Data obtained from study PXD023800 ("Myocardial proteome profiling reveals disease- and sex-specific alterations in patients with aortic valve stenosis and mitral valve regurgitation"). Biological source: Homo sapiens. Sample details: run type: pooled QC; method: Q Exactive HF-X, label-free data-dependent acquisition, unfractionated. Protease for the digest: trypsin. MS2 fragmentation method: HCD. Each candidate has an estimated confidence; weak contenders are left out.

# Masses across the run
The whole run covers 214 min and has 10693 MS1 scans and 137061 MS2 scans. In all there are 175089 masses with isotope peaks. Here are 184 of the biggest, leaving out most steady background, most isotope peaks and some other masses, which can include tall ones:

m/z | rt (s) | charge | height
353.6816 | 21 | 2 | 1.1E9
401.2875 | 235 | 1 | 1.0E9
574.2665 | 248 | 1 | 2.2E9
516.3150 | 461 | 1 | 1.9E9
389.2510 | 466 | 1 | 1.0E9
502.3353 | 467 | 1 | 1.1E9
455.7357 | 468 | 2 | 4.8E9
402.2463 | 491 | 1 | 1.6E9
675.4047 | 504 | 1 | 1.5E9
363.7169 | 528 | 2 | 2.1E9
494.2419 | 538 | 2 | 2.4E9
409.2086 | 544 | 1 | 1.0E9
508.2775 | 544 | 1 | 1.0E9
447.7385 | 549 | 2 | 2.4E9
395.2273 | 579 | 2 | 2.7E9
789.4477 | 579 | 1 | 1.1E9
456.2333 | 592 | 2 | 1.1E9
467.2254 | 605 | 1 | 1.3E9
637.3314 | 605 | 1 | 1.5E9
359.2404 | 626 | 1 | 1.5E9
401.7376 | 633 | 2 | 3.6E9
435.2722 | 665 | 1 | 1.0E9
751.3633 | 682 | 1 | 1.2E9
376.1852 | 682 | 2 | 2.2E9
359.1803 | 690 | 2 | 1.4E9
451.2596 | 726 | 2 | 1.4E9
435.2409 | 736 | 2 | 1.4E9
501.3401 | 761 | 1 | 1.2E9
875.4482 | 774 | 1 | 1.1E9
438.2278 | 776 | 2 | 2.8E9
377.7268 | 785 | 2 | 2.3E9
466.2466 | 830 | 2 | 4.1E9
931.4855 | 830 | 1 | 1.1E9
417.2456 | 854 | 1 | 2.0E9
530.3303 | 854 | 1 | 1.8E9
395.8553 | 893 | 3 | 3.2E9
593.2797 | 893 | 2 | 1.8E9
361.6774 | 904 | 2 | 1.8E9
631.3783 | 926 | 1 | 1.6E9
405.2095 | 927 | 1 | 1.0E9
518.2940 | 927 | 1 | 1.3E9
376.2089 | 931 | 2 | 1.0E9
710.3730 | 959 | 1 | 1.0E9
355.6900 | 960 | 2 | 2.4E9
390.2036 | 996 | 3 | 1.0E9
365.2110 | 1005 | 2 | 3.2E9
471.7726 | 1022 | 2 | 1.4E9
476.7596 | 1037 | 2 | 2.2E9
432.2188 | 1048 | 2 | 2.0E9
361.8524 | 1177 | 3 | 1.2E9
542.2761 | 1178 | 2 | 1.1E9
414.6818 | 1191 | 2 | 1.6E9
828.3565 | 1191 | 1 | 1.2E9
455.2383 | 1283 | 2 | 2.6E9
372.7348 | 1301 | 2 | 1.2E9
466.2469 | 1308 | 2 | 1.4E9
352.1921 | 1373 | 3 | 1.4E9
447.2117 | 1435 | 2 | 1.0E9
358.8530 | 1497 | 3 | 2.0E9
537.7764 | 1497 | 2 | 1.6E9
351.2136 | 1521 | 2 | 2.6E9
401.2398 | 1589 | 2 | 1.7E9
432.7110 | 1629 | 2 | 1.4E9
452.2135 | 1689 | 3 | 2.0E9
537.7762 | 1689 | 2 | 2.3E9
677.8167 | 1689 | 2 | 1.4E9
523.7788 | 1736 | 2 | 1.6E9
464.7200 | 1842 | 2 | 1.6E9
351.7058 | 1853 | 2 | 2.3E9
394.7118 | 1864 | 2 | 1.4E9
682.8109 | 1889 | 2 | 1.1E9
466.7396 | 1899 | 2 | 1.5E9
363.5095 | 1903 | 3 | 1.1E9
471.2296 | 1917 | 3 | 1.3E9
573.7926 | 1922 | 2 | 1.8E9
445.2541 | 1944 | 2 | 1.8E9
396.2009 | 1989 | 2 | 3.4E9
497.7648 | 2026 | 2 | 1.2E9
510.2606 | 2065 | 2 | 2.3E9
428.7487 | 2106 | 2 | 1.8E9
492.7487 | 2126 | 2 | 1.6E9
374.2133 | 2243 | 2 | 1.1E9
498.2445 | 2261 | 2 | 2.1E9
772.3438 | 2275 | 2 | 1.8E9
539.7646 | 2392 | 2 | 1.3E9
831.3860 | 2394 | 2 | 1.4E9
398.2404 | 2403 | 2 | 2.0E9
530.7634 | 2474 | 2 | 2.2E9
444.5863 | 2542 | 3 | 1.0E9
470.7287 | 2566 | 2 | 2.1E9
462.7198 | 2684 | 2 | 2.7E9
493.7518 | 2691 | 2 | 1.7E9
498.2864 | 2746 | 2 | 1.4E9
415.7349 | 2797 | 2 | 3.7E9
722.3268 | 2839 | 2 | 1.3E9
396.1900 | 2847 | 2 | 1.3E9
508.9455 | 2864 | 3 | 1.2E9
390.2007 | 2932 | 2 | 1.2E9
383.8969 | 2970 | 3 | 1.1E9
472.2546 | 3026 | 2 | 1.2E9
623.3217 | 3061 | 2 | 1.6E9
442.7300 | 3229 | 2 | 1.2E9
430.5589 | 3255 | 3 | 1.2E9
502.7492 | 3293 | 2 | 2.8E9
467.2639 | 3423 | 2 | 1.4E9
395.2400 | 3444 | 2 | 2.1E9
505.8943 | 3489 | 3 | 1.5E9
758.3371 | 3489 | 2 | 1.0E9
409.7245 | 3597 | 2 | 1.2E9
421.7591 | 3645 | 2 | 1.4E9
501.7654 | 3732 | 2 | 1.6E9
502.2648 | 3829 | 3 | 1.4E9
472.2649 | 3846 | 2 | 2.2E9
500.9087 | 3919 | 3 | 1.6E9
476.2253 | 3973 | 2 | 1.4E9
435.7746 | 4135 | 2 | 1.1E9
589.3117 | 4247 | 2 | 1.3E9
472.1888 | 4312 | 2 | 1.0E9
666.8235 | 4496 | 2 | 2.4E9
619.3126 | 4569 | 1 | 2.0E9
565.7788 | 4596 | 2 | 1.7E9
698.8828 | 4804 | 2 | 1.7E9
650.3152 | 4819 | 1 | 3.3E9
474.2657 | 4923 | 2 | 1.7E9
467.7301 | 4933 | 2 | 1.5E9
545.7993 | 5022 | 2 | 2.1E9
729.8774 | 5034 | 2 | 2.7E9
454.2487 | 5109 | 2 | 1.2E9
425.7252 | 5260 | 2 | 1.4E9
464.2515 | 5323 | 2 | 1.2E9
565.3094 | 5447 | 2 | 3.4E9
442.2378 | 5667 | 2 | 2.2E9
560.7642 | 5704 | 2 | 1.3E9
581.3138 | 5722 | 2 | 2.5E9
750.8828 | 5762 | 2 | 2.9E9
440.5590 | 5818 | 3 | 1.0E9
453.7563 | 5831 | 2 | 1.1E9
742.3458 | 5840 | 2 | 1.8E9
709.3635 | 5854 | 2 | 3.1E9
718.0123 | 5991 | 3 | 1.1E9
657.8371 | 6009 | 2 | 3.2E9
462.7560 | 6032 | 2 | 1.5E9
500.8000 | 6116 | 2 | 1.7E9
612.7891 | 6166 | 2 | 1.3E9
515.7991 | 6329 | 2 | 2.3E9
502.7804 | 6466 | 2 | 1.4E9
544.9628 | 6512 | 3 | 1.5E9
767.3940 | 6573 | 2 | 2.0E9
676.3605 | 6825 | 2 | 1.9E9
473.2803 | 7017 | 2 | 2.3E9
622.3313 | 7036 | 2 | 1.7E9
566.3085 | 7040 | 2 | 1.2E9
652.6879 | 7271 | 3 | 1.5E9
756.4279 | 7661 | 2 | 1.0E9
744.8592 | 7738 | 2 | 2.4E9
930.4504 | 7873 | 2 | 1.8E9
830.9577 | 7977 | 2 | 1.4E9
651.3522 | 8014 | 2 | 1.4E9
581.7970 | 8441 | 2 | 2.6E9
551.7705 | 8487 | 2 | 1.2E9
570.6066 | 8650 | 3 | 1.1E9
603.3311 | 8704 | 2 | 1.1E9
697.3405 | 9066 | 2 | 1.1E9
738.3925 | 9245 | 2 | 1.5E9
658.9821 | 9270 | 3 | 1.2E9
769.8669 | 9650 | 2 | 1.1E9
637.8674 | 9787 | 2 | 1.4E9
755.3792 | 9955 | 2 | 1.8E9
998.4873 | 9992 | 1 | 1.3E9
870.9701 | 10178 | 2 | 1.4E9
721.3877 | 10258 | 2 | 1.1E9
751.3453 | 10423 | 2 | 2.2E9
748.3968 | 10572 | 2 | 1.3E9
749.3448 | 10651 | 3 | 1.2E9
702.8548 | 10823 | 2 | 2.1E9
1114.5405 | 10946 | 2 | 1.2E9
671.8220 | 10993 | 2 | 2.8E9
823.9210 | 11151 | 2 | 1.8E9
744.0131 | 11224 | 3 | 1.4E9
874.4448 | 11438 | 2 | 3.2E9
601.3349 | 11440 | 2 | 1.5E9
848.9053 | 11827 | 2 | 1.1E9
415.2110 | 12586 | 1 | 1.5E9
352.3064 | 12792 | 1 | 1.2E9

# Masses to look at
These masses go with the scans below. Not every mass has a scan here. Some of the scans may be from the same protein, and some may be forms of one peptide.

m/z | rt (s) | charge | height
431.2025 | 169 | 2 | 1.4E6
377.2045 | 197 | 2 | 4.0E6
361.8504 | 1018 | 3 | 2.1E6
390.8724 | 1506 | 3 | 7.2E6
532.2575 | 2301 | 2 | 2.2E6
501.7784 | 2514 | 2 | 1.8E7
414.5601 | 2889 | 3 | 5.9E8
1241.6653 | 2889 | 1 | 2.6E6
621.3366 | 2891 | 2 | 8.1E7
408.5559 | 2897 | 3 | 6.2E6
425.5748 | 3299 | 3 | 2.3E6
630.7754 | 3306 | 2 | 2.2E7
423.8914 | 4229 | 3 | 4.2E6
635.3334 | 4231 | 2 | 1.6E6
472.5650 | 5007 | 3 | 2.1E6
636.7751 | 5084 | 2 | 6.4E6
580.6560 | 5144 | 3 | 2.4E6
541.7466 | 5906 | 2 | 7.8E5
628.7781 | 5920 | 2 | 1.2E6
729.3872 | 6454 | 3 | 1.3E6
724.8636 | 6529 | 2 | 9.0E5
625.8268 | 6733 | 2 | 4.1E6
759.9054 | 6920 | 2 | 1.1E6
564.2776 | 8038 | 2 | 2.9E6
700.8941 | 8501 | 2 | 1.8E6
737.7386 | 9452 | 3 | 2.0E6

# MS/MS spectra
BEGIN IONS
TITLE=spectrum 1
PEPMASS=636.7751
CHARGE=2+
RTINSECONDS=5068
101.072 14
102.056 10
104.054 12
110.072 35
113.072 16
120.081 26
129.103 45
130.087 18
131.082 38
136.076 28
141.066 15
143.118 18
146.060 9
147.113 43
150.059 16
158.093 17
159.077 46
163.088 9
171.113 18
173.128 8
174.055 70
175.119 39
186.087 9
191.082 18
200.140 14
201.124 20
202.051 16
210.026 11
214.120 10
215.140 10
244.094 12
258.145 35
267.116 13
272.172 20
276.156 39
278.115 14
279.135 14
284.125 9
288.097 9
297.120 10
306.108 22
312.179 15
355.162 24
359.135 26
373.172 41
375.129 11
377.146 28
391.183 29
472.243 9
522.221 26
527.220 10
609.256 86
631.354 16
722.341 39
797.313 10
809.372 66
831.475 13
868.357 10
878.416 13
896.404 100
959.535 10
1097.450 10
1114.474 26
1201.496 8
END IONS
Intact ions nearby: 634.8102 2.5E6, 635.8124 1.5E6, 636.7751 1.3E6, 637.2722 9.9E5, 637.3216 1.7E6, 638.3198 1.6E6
Assignments: 147.113 -> y1 +K, 276.156 -> y2 +E, 391.183 -> y3 +D, 522.221 -> y4 +M, 609.256 -> y5 +S, 722.341 -> y6 +L, 809.372 -> y7 +S, 896.404 -> y8 +S, 1114.474 -> y9 +W(diox), 1201.496 -> y10 +S, 159.077 -> b2 +AS, 377.146 -> b3 +W(diox), 129.103 -> y1-H2O, 130.087 -> y1-NH3, 258.145 -> y2-H2O, 373.172 -> y3-H2O, 1097.450 -> y9-NH3, 141.066 -> b2-H2O, 359.135 -> b3-H2O, 131.082 -> a2, 173.128 -> int(SL-CO), 201.124 -> int(SL), 278.115 -> int(SW(diox)-CO), 288.097 -> int(SW(diox)-H2O), 306.108 -> int(SW(diox)), 102.056 -> imm(E), 104.054 -> imm(M)
First choice: ASW(diox)SSLSMDEK
Posterior probability: 90%
From: Cytochrome c oxidase subunit 4 isoform 1, mitochondrial (COX4I1, P13073)

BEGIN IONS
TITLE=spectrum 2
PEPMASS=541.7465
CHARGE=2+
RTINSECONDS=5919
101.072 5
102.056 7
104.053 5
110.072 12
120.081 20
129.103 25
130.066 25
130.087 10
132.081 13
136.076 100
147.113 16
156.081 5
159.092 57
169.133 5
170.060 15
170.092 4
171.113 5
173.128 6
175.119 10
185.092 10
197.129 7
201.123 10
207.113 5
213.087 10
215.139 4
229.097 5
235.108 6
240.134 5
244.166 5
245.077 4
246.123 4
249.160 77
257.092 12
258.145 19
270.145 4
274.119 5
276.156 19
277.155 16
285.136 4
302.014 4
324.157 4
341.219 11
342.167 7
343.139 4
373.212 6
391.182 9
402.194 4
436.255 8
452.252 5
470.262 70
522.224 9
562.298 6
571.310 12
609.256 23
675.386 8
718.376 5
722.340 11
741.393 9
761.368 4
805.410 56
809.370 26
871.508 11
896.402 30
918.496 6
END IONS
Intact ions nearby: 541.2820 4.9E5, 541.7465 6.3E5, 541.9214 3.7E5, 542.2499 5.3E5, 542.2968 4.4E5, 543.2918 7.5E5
Against scan 1, the neutral mass is about 190.06 Da lighter. Shared peaks include scan 1's y1, y2, y3, y4, y5, y6, y7 and y8.
Assignments: 147.113 -> y1 +K, 276.156 -> y2 +E, 391.182 -> y3 +D, 522.224 -> y4 +M, 609.256 -> y5 +S, 722.340 -> y6 +L, 809.370 -> y7 +S, 896.402 -> y8 +S, 274.119 -> b2 +WS, 129.103 -> y1-H2O, 130.087 -> y1-NH3, 258.145 -> y2-H2O, 343.139 -> b3-H2O, 246.123 -> a2, 102.056 -> imm(E), 104.053 -> imm(M), 159.092 -> imm(W)
First choice: WSSLSMDEK
Posterior probability: 99%
From: Cytochrome c oxidase subunit 4 isoform 1, mitochondrial (COX4I1, P13073)

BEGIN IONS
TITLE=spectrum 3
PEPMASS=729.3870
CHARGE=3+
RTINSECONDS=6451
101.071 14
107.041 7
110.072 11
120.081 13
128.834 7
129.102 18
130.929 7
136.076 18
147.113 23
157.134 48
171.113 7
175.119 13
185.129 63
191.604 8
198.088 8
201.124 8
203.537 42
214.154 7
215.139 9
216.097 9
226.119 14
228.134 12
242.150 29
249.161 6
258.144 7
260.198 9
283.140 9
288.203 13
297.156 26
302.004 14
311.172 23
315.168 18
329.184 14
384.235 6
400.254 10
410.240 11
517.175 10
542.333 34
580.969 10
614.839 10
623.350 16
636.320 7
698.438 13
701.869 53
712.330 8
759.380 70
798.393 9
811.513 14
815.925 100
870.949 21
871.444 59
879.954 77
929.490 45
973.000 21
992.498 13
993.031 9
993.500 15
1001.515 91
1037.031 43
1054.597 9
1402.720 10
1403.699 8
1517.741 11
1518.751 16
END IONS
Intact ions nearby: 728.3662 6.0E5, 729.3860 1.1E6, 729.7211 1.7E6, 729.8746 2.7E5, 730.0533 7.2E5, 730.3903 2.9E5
Assignments: 147.113 -> y1 +K, 260.198 -> y2 +L, 542.333 -> y5 +PGQ, 698.438 -> y6 +R, 811.513 -> y7 +L, 1054.597 -> y9 +NE, 614.839 -> y11++ +SS, 1402.720 -> y13 +SS, 701.869 -> y13++, 1517.741 -> y14 +D, 759.380 -> y14++, 815.925 -> y15++ +L, 879.954 -> y16++ +Q, 929.490 -> y17++ +V, 973.000 -> y18++ +S, 1001.515 -> y19++ +G, 1037.031 -> y20++ +A, 185.129 -> b2 +IA, 242.150 -> b3 +G, 329.184 -> b4 +S, 871.444 -> b9, 129.102 -> y1-H2O, 870.949 -> y16-H2O++, 992.498 -> y19-H2O++, 311.172 -> b4-H2O, 410.240 -> b5-H2O, 157.134 -> a2, 214.154 -> a3, 198.088 -> int(AGS-H2O), 216.097 -> int(AGS), 228.134 -> int(VQ), 283.140 -> int(PGQ), 297.156 -> int(SVQ-H2O), 315.168 -> int(SVQ), 101.071 -> imm(Q), 1518.751 -> y14 M+1
First choice: IAGSVQLDSSSSNELRPGQLK
Posterior probability: 99%
From: Cardiomyopathy-associated protein 5 (CMYA5, Q8N3K9)

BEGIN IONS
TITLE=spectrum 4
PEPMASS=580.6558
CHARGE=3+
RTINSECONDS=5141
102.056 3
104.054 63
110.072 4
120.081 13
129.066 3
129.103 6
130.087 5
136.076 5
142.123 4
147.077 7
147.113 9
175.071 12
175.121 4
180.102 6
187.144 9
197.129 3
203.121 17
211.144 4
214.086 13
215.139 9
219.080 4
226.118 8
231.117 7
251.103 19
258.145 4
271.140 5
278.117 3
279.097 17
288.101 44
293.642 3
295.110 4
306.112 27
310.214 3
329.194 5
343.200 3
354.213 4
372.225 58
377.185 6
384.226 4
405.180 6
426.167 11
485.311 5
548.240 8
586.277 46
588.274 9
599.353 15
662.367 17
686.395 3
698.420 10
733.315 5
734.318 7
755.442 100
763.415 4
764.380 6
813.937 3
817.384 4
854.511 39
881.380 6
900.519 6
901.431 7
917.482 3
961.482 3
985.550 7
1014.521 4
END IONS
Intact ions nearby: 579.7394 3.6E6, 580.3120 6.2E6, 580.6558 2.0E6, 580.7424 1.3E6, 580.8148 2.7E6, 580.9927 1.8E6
Assignments: 147.113 -> y1 +K, 764.380 -> y8, 901.431 -> y9 +H, 1014.521 -> y10 +L, 662.367 -> y13++ +PIV, 763.415 -> y15++ +TT, 813.937 -> y16++ +T, 215.139 -> b2 +IT, 129.103 -> y1-H2O, 130.087 -> y1-NH3, 258.145 -> y2-H2O, 197.129 -> b2-H2O, 187.144 -> a2, 102.056 -> imm(E), 110.072 -> imm(H)
First choice: ITTTPIVLHSASSGVEK
Posterior probability: 90%
From: Cardiomyopathy-associated protein 5 (CMYA5, Q8N3K9)
Probable co-eluting peptide: DYFM(ox)PC(cam)PGR, 2+, precursor 579.74. Ions: 279.097 -> b2, 329.194 -> y3, 426.167 -> b3, 586.277 -> y5, 733.315 -> y6

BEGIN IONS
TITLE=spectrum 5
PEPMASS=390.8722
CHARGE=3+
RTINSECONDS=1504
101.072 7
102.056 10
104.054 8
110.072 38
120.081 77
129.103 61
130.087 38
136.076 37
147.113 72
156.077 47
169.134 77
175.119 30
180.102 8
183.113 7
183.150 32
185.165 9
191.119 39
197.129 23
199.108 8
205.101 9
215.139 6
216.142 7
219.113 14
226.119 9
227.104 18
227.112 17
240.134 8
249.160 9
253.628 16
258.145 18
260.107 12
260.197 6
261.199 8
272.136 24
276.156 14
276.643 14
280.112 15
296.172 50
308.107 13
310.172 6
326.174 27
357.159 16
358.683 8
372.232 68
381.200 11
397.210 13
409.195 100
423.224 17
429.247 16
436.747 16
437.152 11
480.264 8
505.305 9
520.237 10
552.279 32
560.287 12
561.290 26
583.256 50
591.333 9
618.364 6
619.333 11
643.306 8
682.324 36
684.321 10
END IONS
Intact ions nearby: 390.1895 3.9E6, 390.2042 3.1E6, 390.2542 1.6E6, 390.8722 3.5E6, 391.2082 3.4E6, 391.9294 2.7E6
Assignments: 156.077 -> y1 +H, 227.112 -> y2 +A, 552.279 -> y5 +PEV, 276.643 -> y5++, 272.136 -> b2 +RD, 409.195 -> b3 +H, 205.101 -> b3++, 253.628 -> b4++ +P, 619.333 -> b5 +L, 310.172 -> b5++, 219.113 -> y4-H2O++, 381.200 -> a3, 591.333 -> a5, 326.174 -> int(PEV), 397.210 -> int(PEVA), 102.056 -> imm(E), 110.072 -> imm(H)
First choice: RDHPLPEVAH
Posterior probability: 99%
From: Cytochrome c oxidase subunit 4 isoform 1, mitochondrial (COX4I1, P13073)

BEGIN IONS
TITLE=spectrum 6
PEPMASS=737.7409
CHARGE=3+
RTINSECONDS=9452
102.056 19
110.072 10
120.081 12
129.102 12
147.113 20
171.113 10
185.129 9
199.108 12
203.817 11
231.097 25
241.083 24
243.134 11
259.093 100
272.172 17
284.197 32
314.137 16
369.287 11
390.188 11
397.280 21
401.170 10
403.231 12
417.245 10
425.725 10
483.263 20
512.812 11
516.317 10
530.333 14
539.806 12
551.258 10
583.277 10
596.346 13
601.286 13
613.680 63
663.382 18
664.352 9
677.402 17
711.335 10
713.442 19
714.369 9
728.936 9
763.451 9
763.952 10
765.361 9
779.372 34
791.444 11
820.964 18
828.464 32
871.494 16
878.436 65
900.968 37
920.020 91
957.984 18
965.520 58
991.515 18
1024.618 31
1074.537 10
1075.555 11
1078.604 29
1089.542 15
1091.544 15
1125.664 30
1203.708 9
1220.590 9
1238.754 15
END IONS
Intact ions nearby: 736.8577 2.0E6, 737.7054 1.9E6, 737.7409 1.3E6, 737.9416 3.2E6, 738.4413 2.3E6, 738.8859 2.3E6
Assignments: 147.113 -> y1 +K, 1024.618 -> y9, 512.812 -> y9++, 1125.664 -> y10 +T, 1238.754 -> y11 +I, 763.451 -> y14++ +SSL, 820.964 -> y15++ +D, 871.494 -> y16++ +T, 920.020 -> y17++ +P, 613.680 -> y17+++, 259.093 -> b2 +EE, 129.102 -> y1-H2O, 241.083 -> b2-H2O, 102.056 -> a1, 231.097 -> a2, 314.137 -> int(PTD), 401.170 -> int(PTDS), 601.286 -> int(PTDSSL), 763.952 -> y14++ M+1
First choice: EEIPTDSSLITPVDRPVLTK picked at isotope +1
Posterior probability: 90%
From: Cardiomyopathy-associated protein 5 (CMYA5, Q8N3K9)

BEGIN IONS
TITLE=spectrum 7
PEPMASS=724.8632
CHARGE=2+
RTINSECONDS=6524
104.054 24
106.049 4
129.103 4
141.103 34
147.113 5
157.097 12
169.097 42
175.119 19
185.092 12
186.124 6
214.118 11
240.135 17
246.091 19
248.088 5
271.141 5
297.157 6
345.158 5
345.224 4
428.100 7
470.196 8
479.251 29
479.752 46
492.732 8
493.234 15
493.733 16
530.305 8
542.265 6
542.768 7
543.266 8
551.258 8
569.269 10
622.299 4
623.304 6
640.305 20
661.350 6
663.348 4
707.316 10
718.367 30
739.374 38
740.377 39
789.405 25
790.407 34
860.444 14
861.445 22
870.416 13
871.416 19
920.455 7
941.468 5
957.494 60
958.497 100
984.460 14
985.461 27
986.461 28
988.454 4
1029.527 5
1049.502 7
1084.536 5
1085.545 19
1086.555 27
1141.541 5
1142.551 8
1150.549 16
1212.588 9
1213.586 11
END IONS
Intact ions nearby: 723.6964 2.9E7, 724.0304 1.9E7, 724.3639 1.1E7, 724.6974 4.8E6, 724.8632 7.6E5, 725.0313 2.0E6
Assignments: 147.113 -> y1 +K, 920.455 -> y8, 1049.502 -> y9 +E, 1150.549 -> y10 +T, 185.092 -> b2 +SP, 129.103 -> y1-H2O, 157.097 -> a2
First choice: SPITETEDSVLEK picked at isotope +1
Posterior probability: 75%
From: Cardiomyopathy-associated protein 5 (CMYA5, Q8N3K9), if the peptide is right

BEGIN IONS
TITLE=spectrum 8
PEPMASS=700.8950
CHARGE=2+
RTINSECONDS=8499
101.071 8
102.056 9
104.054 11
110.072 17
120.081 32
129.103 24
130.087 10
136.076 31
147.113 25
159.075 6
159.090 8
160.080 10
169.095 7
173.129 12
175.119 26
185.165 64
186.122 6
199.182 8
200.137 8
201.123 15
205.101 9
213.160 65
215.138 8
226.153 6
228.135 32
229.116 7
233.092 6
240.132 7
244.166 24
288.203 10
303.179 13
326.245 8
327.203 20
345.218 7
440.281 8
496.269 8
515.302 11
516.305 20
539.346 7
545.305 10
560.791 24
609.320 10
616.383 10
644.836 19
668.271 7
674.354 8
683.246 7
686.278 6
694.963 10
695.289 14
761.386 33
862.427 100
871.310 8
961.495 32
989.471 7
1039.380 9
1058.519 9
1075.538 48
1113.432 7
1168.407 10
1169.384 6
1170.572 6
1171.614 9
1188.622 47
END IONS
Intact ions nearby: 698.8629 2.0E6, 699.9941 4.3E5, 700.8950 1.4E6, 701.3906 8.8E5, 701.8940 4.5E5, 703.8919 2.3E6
Assignments: 175.119 -> y1 +R, 303.179 -> y2 +Q, 545.305 -> y4 +LE, 674.354 -> y5 +E, 761.386 -> y6 +S, 862.427 -> y7 +T, 961.495 -> y8 +V, 1075.538 -> y9 +N, 1188.622 -> y10 +L, 213.160 -> b2 +LV, 326.245 -> b3 +L, 1058.519 -> y9-NH3, 185.165 -> a2, 173.129 -> int(VT-CO), 200.137 -> int(LN-CO), 201.123 -> int(VT), 228.135 -> int(LN), 327.203 -> int(VLN), 101.071 -> imm(Q), 102.056 -> imm(E)
First choice: LVLNVTSELEQR
Posterior probability: 99%
From: Cardiomyopathy-associated protein 5 (CMYA5, Q8N3K9)

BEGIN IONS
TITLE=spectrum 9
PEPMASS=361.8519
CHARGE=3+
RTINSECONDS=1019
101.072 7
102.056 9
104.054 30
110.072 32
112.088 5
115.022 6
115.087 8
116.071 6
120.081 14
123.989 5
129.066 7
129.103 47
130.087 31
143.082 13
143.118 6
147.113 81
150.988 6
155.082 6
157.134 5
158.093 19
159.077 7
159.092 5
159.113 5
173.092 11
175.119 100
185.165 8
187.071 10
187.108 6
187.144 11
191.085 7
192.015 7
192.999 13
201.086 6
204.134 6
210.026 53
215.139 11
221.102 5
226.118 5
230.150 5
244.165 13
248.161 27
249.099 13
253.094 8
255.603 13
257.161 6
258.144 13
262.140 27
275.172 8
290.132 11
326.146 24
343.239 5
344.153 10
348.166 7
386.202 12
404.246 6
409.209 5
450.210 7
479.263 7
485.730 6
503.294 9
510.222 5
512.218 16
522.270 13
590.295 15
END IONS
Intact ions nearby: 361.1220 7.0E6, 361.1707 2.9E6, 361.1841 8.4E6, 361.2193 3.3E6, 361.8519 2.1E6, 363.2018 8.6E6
Assignments: 175.119 -> y1 +R, 450.210 -> y7++, 485.730 -> y8++ +A, 158.093 -> y1-NH3, 157.134 -> a2, 102.056 -> imm(E), 110.072 -> imm(H), 112.088 -> imm(R-NH3)
First choice: LAAENHC(cam)LR
Posterior probability: 90%
From: Adenylate cyclase type 5 (ADCY5, O95622) (or a close relative)

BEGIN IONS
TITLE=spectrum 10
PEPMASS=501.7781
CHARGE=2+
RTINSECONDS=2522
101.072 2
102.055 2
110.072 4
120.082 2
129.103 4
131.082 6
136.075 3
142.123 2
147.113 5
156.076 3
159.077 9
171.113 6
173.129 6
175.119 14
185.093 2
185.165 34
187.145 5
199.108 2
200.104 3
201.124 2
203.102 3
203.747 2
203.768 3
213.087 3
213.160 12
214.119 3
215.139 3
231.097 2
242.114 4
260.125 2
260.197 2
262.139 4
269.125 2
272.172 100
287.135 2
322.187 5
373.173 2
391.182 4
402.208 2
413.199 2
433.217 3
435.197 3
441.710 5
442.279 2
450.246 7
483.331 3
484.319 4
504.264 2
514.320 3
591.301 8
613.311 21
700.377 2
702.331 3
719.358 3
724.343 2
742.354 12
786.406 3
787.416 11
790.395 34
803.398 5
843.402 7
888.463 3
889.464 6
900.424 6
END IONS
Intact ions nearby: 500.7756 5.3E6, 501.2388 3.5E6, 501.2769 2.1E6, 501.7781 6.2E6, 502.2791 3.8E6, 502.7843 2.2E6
Assignments: 147.113 -> y1 +K, 262.139 -> y2 +D, 391.182 -> y3 +E, 504.264 -> y4 +I, 591.301 -> y5 +S, 719.358 -> y6 +Q, 790.395 -> y7 +A, 889.464 -> y8 +V, 213.160 -> b2 +LV, 129.103 -> y1-H2O, 373.173 -> y3-H2O, 702.331 -> y6-NH3, 185.165 -> a2, 269.125 -> int(AQS-H2O), 287.135 -> int(AQS), 101.072 -> imm(Q), 102.055 -> imm(E)
First choice: LVAQSIEDK
Posterior probability: 99%
From: Cardiomyopathy-associated protein 5 (CMYA5, Q8N3K9)
Probable co-eluting peptide: TGTEYQFR, 2+, precursor 501.24. Ions: 159.077 -> b2, 175.119 -> y1, 260.125 -> b3, 322.187 -> y2, 450.246 -> y3, 613.311 -> y4, 742.354 -> y5, 843.402 -> y6, 900.424 -> y7

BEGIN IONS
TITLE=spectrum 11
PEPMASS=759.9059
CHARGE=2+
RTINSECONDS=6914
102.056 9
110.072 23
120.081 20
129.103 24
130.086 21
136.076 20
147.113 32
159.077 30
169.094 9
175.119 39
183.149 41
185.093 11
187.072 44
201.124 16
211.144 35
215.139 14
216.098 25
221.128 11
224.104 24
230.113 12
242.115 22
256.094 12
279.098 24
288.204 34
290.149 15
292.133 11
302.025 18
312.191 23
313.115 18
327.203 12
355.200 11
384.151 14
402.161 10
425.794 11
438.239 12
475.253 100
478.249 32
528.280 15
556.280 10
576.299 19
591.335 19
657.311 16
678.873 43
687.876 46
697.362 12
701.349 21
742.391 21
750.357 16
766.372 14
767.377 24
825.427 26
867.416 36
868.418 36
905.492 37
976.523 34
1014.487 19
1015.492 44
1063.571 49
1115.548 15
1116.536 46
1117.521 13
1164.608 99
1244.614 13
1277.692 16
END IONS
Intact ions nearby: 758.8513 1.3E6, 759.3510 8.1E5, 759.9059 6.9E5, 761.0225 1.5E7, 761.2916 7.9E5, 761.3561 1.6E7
Assignments: 147.113 -> y1 +K, 478.249 -> y4 +TTE, 591.335 -> y5 +L, 905.492 -> y8 +SQV, 976.523 -> y9 +A, 1063.571 -> y10 +S, 1164.608 -> y11 +T, 1277.692 -> y12 +L, 687.876 -> y13++ +P, 242.115 -> b3 +GSP, 355.200 -> b4 +L, 701.349 -> b8, 129.103 -> y1-H2O, 130.086 -> y1-NH3, 678.873 -> y13-H2O++, 224.104 -> b3-H2O, 438.239 -> b5-H2O, 327.203 -> a4, 312.191 -> int(PLT), 102.056 -> imm(E)
First choice: GSPLTSASQVLTTEK
Posterior probability: 99%
From: Cardiomyopathy-associated protein 5 (CMYA5, Q8N3K9)

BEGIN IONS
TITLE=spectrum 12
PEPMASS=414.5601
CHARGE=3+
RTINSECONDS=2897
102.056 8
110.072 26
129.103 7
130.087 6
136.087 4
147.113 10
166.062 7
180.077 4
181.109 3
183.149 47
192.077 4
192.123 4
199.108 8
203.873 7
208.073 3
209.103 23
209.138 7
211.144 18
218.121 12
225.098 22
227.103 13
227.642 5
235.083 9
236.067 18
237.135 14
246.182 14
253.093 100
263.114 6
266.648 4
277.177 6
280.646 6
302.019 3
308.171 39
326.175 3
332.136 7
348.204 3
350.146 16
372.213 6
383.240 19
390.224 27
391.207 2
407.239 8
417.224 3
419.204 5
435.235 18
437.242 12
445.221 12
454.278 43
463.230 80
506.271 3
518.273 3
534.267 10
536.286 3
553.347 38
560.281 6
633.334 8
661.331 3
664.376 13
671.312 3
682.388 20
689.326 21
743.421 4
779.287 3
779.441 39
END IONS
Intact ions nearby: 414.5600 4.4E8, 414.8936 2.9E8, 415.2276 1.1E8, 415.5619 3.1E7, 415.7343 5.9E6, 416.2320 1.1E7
Assignments: 147.113 -> y1 +K, 246.182 -> y2 +V, 383.240 -> y3 +H, 192.123 -> y3++, 454.278 -> y4 +A, 227.642 -> y4++, 553.347 -> y5 +V, 277.177 -> y5++, 682.388 -> y6 +E, 779.441 -> y7 +P, 390.224 -> y7++, 253.093 -> b2 +DH, 350.146 -> b3 +P, 463.230 -> b4 +L, 560.281 -> b5 +P, 280.646 -> b5++, 689.326 -> b6 +E, 129.103 -> y1-H2O, 130.087 -> y1-NH3, 664.376 -> y6-H2O, 235.083 -> b2-H2O, 332.136 -> b3-H2O, 445.221 -> b4-H2O, 671.312 -> b6-H2O, 225.098 -> a2, 435.235 -> a4, 661.331 -> a6, 181.109 -> int(AH-CO), 183.149 -> int(PL-CO), 199.108 -> int(PE-CO), 209.103 -> int(AH), 209.138 -> int(HV-CO), 211.144 -> int(PL), 227.103 -> int(PE), 237.135 -> int(HV), 308.171 -> int(VAH), 348.204 -> int(HPL), 407.239 -> int(VAHV), 437.242 -> int(PLPE), 534.267 -> int(PEVAH), 633.334 -> int(PEVAHV), 102.056 -> imm(E), 110.072 -> imm(H)
First choice: DHPLPEVAHVK
Posterior probability: 99%
From: Cytochrome c oxidase subunit 4 isoform 1, mitochondrial (COX4I1, P13073)

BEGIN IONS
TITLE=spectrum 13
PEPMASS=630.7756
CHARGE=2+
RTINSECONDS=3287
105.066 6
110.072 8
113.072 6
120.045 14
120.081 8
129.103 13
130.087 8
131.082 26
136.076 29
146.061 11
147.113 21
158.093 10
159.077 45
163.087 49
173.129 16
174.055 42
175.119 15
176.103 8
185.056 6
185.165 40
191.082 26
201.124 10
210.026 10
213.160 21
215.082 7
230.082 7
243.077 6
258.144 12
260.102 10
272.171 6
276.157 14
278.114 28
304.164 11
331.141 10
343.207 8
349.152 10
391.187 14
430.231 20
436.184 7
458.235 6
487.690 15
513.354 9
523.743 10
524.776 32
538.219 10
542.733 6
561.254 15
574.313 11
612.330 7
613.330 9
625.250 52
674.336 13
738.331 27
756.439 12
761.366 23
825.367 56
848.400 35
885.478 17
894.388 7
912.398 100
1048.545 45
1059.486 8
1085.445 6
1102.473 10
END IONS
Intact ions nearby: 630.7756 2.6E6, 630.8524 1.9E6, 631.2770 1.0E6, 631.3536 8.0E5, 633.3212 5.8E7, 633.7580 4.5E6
Compared with scan 1, this peptide measures about 12.00 Da lighter. The peaks in common include that scan's b2, y1, y2 and y3. Moved by the same mass: scan 1's y9 to 1102.473.
Assignments: 147.113 -> y1 +K, 276.157 -> y2 +E, 391.187 -> y3 +D, 538.219 -> y4 +M(ox), 625.250 -> y5 +S, 738.331 -> y6 +L, 825.367 -> y7 +S, 912.398 -> y8 +S, 1102.473 -> y9 +W(kyn), 159.077 -> b2 +AS, 349.152 -> b3 +W(kyn), 436.184 -> b4 +S, 129.103 -> y1-H2O, 130.087 -> y1-NH3, 258.144 -> y2-H2O, 561.254 -> y5-CH4SO, 674.336 -> y6-CH4SO, 761.366 -> y7-CH4SO, 848.400 -> y8-CH4SO, 894.388 -> y8-H2O, 1085.445 -> y9-NH3, 542.733 -> y9-H2O++, 331.141 -> b3-H2O, 131.082 -> a2
First choice: ASW(kyn)SSLSM(ox)DEK
Posterior probability: 90%
From: Cytochrome c oxidase subunit 4 isoform 1, mitochondrial (COX4I1, P13073)

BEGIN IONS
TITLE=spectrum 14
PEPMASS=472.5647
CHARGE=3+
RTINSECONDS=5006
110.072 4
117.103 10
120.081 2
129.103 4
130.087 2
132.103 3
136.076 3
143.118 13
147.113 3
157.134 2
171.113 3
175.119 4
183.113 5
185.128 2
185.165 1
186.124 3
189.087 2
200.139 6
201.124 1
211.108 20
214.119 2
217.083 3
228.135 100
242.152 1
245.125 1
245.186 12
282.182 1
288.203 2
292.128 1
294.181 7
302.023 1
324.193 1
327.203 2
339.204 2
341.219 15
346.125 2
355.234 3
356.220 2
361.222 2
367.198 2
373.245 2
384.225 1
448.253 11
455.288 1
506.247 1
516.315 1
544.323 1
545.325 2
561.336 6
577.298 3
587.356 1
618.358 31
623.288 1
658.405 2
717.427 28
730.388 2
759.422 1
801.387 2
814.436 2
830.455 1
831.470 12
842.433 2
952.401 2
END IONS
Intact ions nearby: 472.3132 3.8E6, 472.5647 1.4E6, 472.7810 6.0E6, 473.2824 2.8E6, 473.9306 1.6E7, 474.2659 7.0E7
Assignments: 147.113 -> y1 +K, 294.181 -> y2 +F, 577.298 -> y5 +PAD, 801.387 -> y7 +SH, 623.288 -> y11++, 171.113 -> b2 +GL, 129.103 -> y1-H2O, 130.087 -> y1-NH3, 506.247 -> y9-H2O++, 143.118 -> a2, 110.072 -> imm(H), 120.081 -> imm(F)
First choice: GLSEEVSHPADFK
Posterior probability: 90%
From: Cardiomyopathy-associated protein 5 (CMYA5, Q8N3K9)

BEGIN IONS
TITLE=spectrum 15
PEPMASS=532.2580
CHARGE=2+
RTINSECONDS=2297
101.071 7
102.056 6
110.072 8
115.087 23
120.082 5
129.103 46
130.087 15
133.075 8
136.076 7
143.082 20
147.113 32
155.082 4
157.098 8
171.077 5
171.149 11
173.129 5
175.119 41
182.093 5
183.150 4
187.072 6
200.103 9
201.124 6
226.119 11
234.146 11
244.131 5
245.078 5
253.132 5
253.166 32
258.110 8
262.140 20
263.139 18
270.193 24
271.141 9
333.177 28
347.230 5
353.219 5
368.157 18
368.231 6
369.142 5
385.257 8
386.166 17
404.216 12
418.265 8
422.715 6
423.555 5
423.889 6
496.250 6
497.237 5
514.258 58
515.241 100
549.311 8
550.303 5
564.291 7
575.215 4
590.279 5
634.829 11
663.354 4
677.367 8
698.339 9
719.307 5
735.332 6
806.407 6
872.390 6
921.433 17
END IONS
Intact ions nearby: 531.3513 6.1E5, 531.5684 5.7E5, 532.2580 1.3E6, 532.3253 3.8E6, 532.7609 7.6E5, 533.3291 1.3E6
Assignments: 147.113 -> y1 +K, 234.146 -> y2 +S, 347.230 -> y3 +L, 418.265 -> y4 +A, 549.311 -> y5 +M, 677.367 -> y6 +Q, 806.407 -> y7 +E, 921.433 -> y8 +D, 143.082 -> b2 +AA, 258.110 -> b3 +D, 129.103 -> y1-H2O, 130.087 -> y1-NH3, 369.142 -> b4-H2O, 115.087 -> a2, 101.071 -> imm(Q), 102.056 -> imm(E)
First choice: AADEQMALSK
Posterior probability: 99%
From: Cardiomyopathy-associated protein 5 (CMYA5, Q8N3K9)

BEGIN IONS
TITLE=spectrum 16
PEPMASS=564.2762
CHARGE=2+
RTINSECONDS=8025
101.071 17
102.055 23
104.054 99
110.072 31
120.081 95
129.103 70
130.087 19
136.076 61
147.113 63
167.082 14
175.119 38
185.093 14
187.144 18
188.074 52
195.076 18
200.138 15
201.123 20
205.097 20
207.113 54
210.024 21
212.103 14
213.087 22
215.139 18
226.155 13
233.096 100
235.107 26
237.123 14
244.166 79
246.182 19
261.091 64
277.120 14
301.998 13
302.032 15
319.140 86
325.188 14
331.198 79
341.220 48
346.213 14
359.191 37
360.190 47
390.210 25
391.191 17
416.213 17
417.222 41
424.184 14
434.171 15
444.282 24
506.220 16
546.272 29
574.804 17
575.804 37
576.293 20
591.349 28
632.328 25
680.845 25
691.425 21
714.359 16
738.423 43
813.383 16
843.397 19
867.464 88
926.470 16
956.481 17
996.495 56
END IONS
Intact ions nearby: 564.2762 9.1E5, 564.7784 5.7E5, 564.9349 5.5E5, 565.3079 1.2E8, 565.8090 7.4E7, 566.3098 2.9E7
Assignments: 147.113 -> y1 +K, 244.166 -> y2 +P, 331.198 -> y3 +S, 444.282 -> y4 +I, 591.349 -> y5 +F, 738.423 -> y6 +F, 867.464 -> y7 +E, 996.495 -> y8 +E, 261.091 -> b2 +ME, 129.103 -> y1-H2O, 130.087 -> y1-NH3, 226.155 -> y2-H2O, 233.096 -> a2, 424.184 -> int(EFF), 102.055 -> imm(E), 104.054 -> imm(M), 120.081 -> imm(F)
First choice: MEEFFISPK
Posterior probability: 99%
From: Cardiomyopathy-associated protein 5 (CMYA5, Q8N3K9)

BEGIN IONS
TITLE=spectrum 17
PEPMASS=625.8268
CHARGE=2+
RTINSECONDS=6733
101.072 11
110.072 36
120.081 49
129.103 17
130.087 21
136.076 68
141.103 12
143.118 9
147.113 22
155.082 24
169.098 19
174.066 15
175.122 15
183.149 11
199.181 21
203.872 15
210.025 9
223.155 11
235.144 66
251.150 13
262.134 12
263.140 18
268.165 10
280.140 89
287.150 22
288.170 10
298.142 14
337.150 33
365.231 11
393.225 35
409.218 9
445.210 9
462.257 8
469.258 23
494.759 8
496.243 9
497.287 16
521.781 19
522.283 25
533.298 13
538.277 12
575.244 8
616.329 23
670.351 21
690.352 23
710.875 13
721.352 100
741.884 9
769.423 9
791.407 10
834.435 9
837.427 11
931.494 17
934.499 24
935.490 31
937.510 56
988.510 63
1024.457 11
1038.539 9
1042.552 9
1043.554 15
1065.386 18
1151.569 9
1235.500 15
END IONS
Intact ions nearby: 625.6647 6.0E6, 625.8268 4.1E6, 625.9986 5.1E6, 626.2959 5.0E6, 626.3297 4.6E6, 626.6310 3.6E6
Assignments: 147.113 -> y1 +K, 496.243 -> y4 +SFD, 721.352 -> y6 +PQ, 834.435 -> y7 +L, 931.494 -> y8 +P, 988.510 -> y9 +G, 494.759 -> y9++, 1151.569 -> y10 +Y, 263.140 -> b2 +VY, 129.103 -> y1-H2O, 130.087 -> y1-NH3, 235.144 -> a2, 268.165 -> int(GPL), 575.244 -> int(PQSFD), 101.072 -> imm(Q), 120.081 -> imm(F), 136.076 -> imm(Y)
First choice: VYGPLPQSFDK
Posterior probability: 99%
From: Cytochrome c oxidase subunit 4 isoform 1, mitochondrial (COX4I1, P13073)

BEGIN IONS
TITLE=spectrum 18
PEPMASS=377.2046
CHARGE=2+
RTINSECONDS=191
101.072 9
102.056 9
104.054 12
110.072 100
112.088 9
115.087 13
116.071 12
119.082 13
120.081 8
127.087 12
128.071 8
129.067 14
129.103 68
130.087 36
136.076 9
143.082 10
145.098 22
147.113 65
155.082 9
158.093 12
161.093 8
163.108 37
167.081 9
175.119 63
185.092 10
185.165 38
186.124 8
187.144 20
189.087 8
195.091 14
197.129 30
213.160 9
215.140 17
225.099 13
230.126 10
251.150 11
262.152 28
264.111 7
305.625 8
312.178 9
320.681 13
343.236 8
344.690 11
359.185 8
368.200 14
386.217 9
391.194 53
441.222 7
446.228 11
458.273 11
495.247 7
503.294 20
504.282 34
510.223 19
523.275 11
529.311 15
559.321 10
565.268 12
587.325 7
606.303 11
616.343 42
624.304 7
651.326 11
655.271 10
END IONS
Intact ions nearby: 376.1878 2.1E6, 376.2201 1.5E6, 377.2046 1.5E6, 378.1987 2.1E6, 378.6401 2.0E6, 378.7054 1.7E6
Assignments: 175.119 -> y1 +R, 559.321 -> y5, 616.343 -> y6 +G, 195.091 -> b2 +HG, 158.093 -> y1-NH3, 264.111 -> b3-H2O, 368.200 -> prec-H2O++, 110.072 -> imm(H), 112.088 -> imm(R-NH3)
First choice: HGSPSLR
Posterior probability: 65%
Not ruled out: HSPGLSR [15%]
From: Cardiomyopathy-associated protein 5 (CMYA5, Q8N3K9), if the peptide is right

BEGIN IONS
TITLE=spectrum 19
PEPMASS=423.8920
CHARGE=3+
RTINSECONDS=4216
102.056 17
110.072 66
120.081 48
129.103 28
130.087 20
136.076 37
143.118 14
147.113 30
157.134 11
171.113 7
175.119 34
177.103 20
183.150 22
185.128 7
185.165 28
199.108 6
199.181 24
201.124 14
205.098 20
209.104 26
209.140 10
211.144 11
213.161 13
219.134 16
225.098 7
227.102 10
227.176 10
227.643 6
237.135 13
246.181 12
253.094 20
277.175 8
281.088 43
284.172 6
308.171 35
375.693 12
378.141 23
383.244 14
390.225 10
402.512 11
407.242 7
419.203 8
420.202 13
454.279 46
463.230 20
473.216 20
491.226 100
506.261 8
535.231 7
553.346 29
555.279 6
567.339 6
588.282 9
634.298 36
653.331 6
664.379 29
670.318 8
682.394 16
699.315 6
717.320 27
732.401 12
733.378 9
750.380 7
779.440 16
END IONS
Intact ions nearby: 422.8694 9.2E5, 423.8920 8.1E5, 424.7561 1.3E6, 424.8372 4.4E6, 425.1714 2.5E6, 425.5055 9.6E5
Compared with scan 12, this peptide measures about 28.00 Da heavier. Recurring here: that scan's y3, y4, y4++, y5, y5++, y6, y7 and y7++. Shifted by that mass: scan 12's b2 to 281.088, b3 to 378.141, b4 to 491.226, b5 to 588.282, b6 to 717.320.
Assignments: 147.113 -> y1 +K, 246.181 -> y2 +V, 383.244 -> y3 +H, 454.279 -> y4 +A, 227.643 -> y4++, 553.346 -> y5 +V, 277.175 -> y5++, 682.394 -> y6 +E, 779.440 -> y7 +P, 390.225 -> y7++, 281.088 -> b2 +(fo)-DH, 378.141 -> b3 +P, 491.226 -> b4 +L, 588.282 -> b5 +P, 717.320 -> b6 +E, 129.103 -> y1-H2O, 130.087 -> y1-NH3, 664.379 -> y6-H2O, 473.216 -> b4-H2O, 699.315 -> b6-H2O, 253.094 -> a2, 463.230 -> a4, 143.118 -> int(VA-CO), 171.113 -> int(VA), 183.150 -> int(PL-CO), 199.108 -> int(PE-CO), 209.104 -> int(AH), 209.140 -> int(HV-CO), 211.144 -> int(PL), 227.102 -> int(PE), 237.135 -> int(HV), 308.171 -> int(VAH), 407.242 -> int(VAHV), 102.056 -> imm(E), 110.072 -> imm(H)
First choice: (fo)-DHPLPEVAHVK
Posterior probability: 85%
From: Cytochrome c oxidase subunit 4 isoform 1, mitochondrial (COX4I1, P13073)

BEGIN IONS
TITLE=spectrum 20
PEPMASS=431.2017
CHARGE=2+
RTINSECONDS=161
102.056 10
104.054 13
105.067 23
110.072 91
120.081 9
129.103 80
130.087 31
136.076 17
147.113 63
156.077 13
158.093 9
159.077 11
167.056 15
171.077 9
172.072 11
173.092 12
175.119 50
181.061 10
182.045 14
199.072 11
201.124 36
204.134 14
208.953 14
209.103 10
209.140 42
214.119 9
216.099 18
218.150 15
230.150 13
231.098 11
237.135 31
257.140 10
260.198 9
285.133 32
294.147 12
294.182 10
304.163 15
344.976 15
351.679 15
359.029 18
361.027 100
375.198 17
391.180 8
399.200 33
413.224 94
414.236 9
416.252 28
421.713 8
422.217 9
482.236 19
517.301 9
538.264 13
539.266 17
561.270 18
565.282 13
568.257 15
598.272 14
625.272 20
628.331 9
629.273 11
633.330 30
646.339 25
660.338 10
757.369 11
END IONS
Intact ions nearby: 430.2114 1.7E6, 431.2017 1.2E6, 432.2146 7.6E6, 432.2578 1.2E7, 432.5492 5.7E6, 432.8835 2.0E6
Assignments: 147.113 -> y1 +K, 294.147 -> y2 +M(ox), 625.272 -> y5 +AME, 237.135 -> b2 +HV, 568.257 -> b5 +AME, 129.103 -> y1-H2O, 130.087 -> y1-NH3, 230.150 -> y2-CH4SO, 561.270 -> y5-CH4SO, 660.338 -> y6-CH4SO, 209.140 -> a2, 102.056 -> imm(E), 104.054 -> imm(M), 110.072 -> imm(H)
First choice: HVAMEM(ox)K
Posterior probability: 95%
From: Adenylate cyclase type 5 (ADCY5, O95622) (or a close relative)

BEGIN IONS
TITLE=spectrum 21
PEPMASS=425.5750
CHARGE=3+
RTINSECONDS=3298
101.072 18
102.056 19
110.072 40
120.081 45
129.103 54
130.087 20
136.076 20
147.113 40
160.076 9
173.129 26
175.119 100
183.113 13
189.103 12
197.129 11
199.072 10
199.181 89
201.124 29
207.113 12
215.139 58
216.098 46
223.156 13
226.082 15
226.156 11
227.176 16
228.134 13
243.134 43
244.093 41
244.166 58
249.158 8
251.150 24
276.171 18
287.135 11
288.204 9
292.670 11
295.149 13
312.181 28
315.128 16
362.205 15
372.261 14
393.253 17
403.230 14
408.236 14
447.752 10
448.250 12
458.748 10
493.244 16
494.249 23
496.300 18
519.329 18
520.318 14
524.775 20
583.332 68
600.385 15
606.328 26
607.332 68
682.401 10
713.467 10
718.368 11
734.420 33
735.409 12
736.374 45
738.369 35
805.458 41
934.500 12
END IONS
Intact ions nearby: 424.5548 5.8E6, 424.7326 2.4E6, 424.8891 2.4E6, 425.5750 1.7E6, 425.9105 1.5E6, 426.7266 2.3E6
Assignments: 147.113 -> y1 +K, 244.166 -> y2 +P, 372.261 -> y3 +K, 519.329 -> y4 +F, 734.420 -> y6 +SQ, 805.458 -> y7 +A, 403.230 -> y7++, 934.500 -> y8 +E, 524.775 -> y9++ +N, 227.176 -> b2 +II, 129.103 -> y1-H2O, 130.087 -> y1-NH3, 226.156 -> y2-H2O, 458.748 -> y8-H2O++, 199.181 -> a2, 287.135 -> int(ASQ), 315.128 -> int(NEA), 101.072 -> imm(Q), 102.056 -> imm(E), 120.081 -> imm(F)
First choice: IINEASQFKPK
Posterior probability: 99%
From: Cardiomyopathy-associated protein 5 (CMYA5, Q8N3K9)

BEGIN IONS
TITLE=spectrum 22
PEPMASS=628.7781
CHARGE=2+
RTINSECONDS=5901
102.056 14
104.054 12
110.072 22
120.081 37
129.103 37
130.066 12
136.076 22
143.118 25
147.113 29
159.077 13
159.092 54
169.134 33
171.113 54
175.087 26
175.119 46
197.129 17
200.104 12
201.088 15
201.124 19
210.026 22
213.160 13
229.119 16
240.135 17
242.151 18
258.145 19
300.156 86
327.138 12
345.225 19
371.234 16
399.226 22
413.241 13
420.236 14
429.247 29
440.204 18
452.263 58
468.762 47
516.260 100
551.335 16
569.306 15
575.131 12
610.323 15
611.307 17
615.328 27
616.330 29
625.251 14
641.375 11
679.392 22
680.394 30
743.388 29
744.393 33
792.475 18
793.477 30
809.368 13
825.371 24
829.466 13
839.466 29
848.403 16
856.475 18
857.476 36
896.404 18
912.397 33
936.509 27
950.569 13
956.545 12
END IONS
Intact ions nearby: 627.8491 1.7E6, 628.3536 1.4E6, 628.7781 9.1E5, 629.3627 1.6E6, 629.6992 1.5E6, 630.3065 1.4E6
Against scan 13, this peptide measures about 4.00 Da lighter. The peaks in common include scan 13's b2, y1, y5, y7 and y8.
Assignments: 147.113 -> y1 +K, 625.251 -> y5, 825.371 -> y7 +SL, 912.397 -> y8 +S, 159.077 -> b2 +AS, 129.103 -> y1-H2O, 258.145 -> y2-H2O, 848.403 -> y8-CH4SO, 102.056 -> imm(E), 104.054 -> imm(M), 159.092 -> imm(W)
First choice: ASWSSLSM(ox)DEK
Posterior probability: 90%
From: Cytochrome c oxidase subunit 4 isoform 1, mitochondrial (COX4I1, P13073)
Probable co-eluting peptide: VAEVLQVPPM(ox)R, 2+, precursor 627.85. Ions: 171.113 -> b2, 175.119 -> y1, 300.156 -> b3, 399.226 -> b4, 516.260 -> y4, 615.328 -> y5, 743.388 -> y6, 856.475 -> y7

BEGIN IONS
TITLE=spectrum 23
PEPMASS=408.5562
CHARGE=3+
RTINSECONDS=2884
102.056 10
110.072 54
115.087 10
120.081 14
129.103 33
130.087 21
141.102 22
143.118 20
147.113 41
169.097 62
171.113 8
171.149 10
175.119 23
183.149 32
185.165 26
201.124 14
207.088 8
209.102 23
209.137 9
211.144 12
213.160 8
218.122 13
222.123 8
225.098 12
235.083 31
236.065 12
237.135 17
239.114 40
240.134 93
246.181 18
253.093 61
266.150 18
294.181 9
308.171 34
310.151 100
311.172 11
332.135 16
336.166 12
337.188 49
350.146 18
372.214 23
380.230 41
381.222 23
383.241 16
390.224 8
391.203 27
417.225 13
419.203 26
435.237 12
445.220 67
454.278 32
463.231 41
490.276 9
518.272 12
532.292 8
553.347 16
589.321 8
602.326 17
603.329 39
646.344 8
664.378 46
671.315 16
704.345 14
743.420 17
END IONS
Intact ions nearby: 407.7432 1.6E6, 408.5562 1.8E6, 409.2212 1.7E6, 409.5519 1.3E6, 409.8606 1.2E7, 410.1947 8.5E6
Compared with scan 12, this peptide measures about 18.01 Da lighter. The peaks in common include scan 12's b2, b3, b4, y1, y2, y3, y4 and y5. Moved by the same mass, divided by the ion's charge: that scan's b6 to 671.315, y6 to 664.378, y7++ to 381.222.
Assignments: 147.113 -> y1 +K, 246.181 -> y2 +V, 383.241 -> y3 +H, 454.278 -> y4 +A, 553.347 -> y5 +V, 664.378 -> y6 +E(-h2o), 381.222 -> y7++ +P, 253.093 -> b2 +DH, 350.146 -> b3 +P, 463.231 -> b4 +L, 671.315 -> b6 +PE(-h2o), 129.103 -> y1-H2O, 130.087 -> y1-NH3, 743.420 -> y7-H2O, 372.214 -> y7-H2O++, 235.083 -> b2-H2O, 332.135 -> b3-H2O, 445.220 -> b4-H2O, 225.098 -> a2, 435.237 -> a4, 308.171 -> int(VAH), 419.203 -> int(E(-h2o)VAH), 110.072 -> imm(H)
First choice: DHPLPE(-h2o)VAHVK
Posterior probability: 90%
From: Cytochrome c oxidase subunit 4 isoform 1, mitochondrial (COX4I1, P13073)

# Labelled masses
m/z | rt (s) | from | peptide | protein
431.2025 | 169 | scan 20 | HVAMEM(ox)K | ADCY5 (or a close relative)
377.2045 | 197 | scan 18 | HGSPSLR (uncertain) | CMYA5, if the peptide is right
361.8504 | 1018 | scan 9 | LAAENHC(cam)LR | ADCY5 (or a close relative)
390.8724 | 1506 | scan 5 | RDHPLPEVAH | COX4I1
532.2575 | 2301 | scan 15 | AADEQMALSK | CMYA5
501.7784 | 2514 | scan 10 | LVAQSIEDK | CMYA5
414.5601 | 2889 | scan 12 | DHPLPEVAHVK | COX4I1
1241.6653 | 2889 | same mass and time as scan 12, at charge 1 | DHPLPEVAHVK | COX4I1
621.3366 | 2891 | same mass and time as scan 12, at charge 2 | DHPLPEVAHVK | COX4I1
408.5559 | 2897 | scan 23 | DHPLPE(-h2o)VAHVK | COX4I1
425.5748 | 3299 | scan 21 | IINEASQFKPK | CMYA5
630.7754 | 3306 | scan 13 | ASW(kyn)SSLSM(ox)DEK | COX4I1
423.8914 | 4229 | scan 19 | (fo)-DHPLPEVAHVK | COX4I1
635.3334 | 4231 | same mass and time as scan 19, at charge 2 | (fo)-DHPLPEVAHVK | COX4I1
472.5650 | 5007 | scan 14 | GLSEEVSHPADFK | CMYA5
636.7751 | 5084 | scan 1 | ASW(diox)SSLSMDEK | COX4I1
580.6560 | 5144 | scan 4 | ITTTPIVLHSASSGVEK | CMYA5
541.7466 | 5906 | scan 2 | WSSLSMDEK | COX4I1
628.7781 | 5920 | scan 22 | ASWSSLSM(ox)DEK | COX4I1
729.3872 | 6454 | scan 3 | IAGSVQLDSSSSNELRPGQLK | CMYA5
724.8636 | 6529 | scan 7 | SPITETEDSVLEK picked at isotope +1 (uncertain) | CMYA5, if the peptide is right
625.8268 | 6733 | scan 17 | VYGPLPQSFDK | COX4I1
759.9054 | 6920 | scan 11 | GSPLTSASQVLTTEK | CMYA5
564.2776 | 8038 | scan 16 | MEEFFISPK | CMYA5
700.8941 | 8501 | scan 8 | LVLNVTSELEQR | CMYA5
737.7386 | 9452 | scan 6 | EEIPTDSSLITPVDRPVLTK picked at isotope +1 | CMYA5

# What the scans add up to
- Scans 1, 2, 5, 12, 13, 17, 19, 22 and 23: 5 peptides of Cytochrome c oxidase subunit 4 isoform 1, mitochondrial (COX4I1, P13073). These scans cover residues 42-53, 68-78 and 125-135 of its 169 residues.
- Scans 3, 4, 6, 8, 10, 11, 14, 15, 16 and 21: 10 peptides of Cardiomyopathy-associated protein 5 (CMYA5, Q8N3K9). These scans cover residues 167-181, 287-295, 815-825, 1194-1203, 1258-1269, 1309-1325, 1371-1390, 1750-1762, 1882-1890 and 1910-1930 of its 4069 residues. Scans 7 and 18 may belong here too.
- Scans 9 and 20: 2 peptides of Adenylate cyclase type 5 (ADCY5, O95622). These scans cover residues 439-445 and 504-512 of its 1261 residues. Each could also come from a close relative.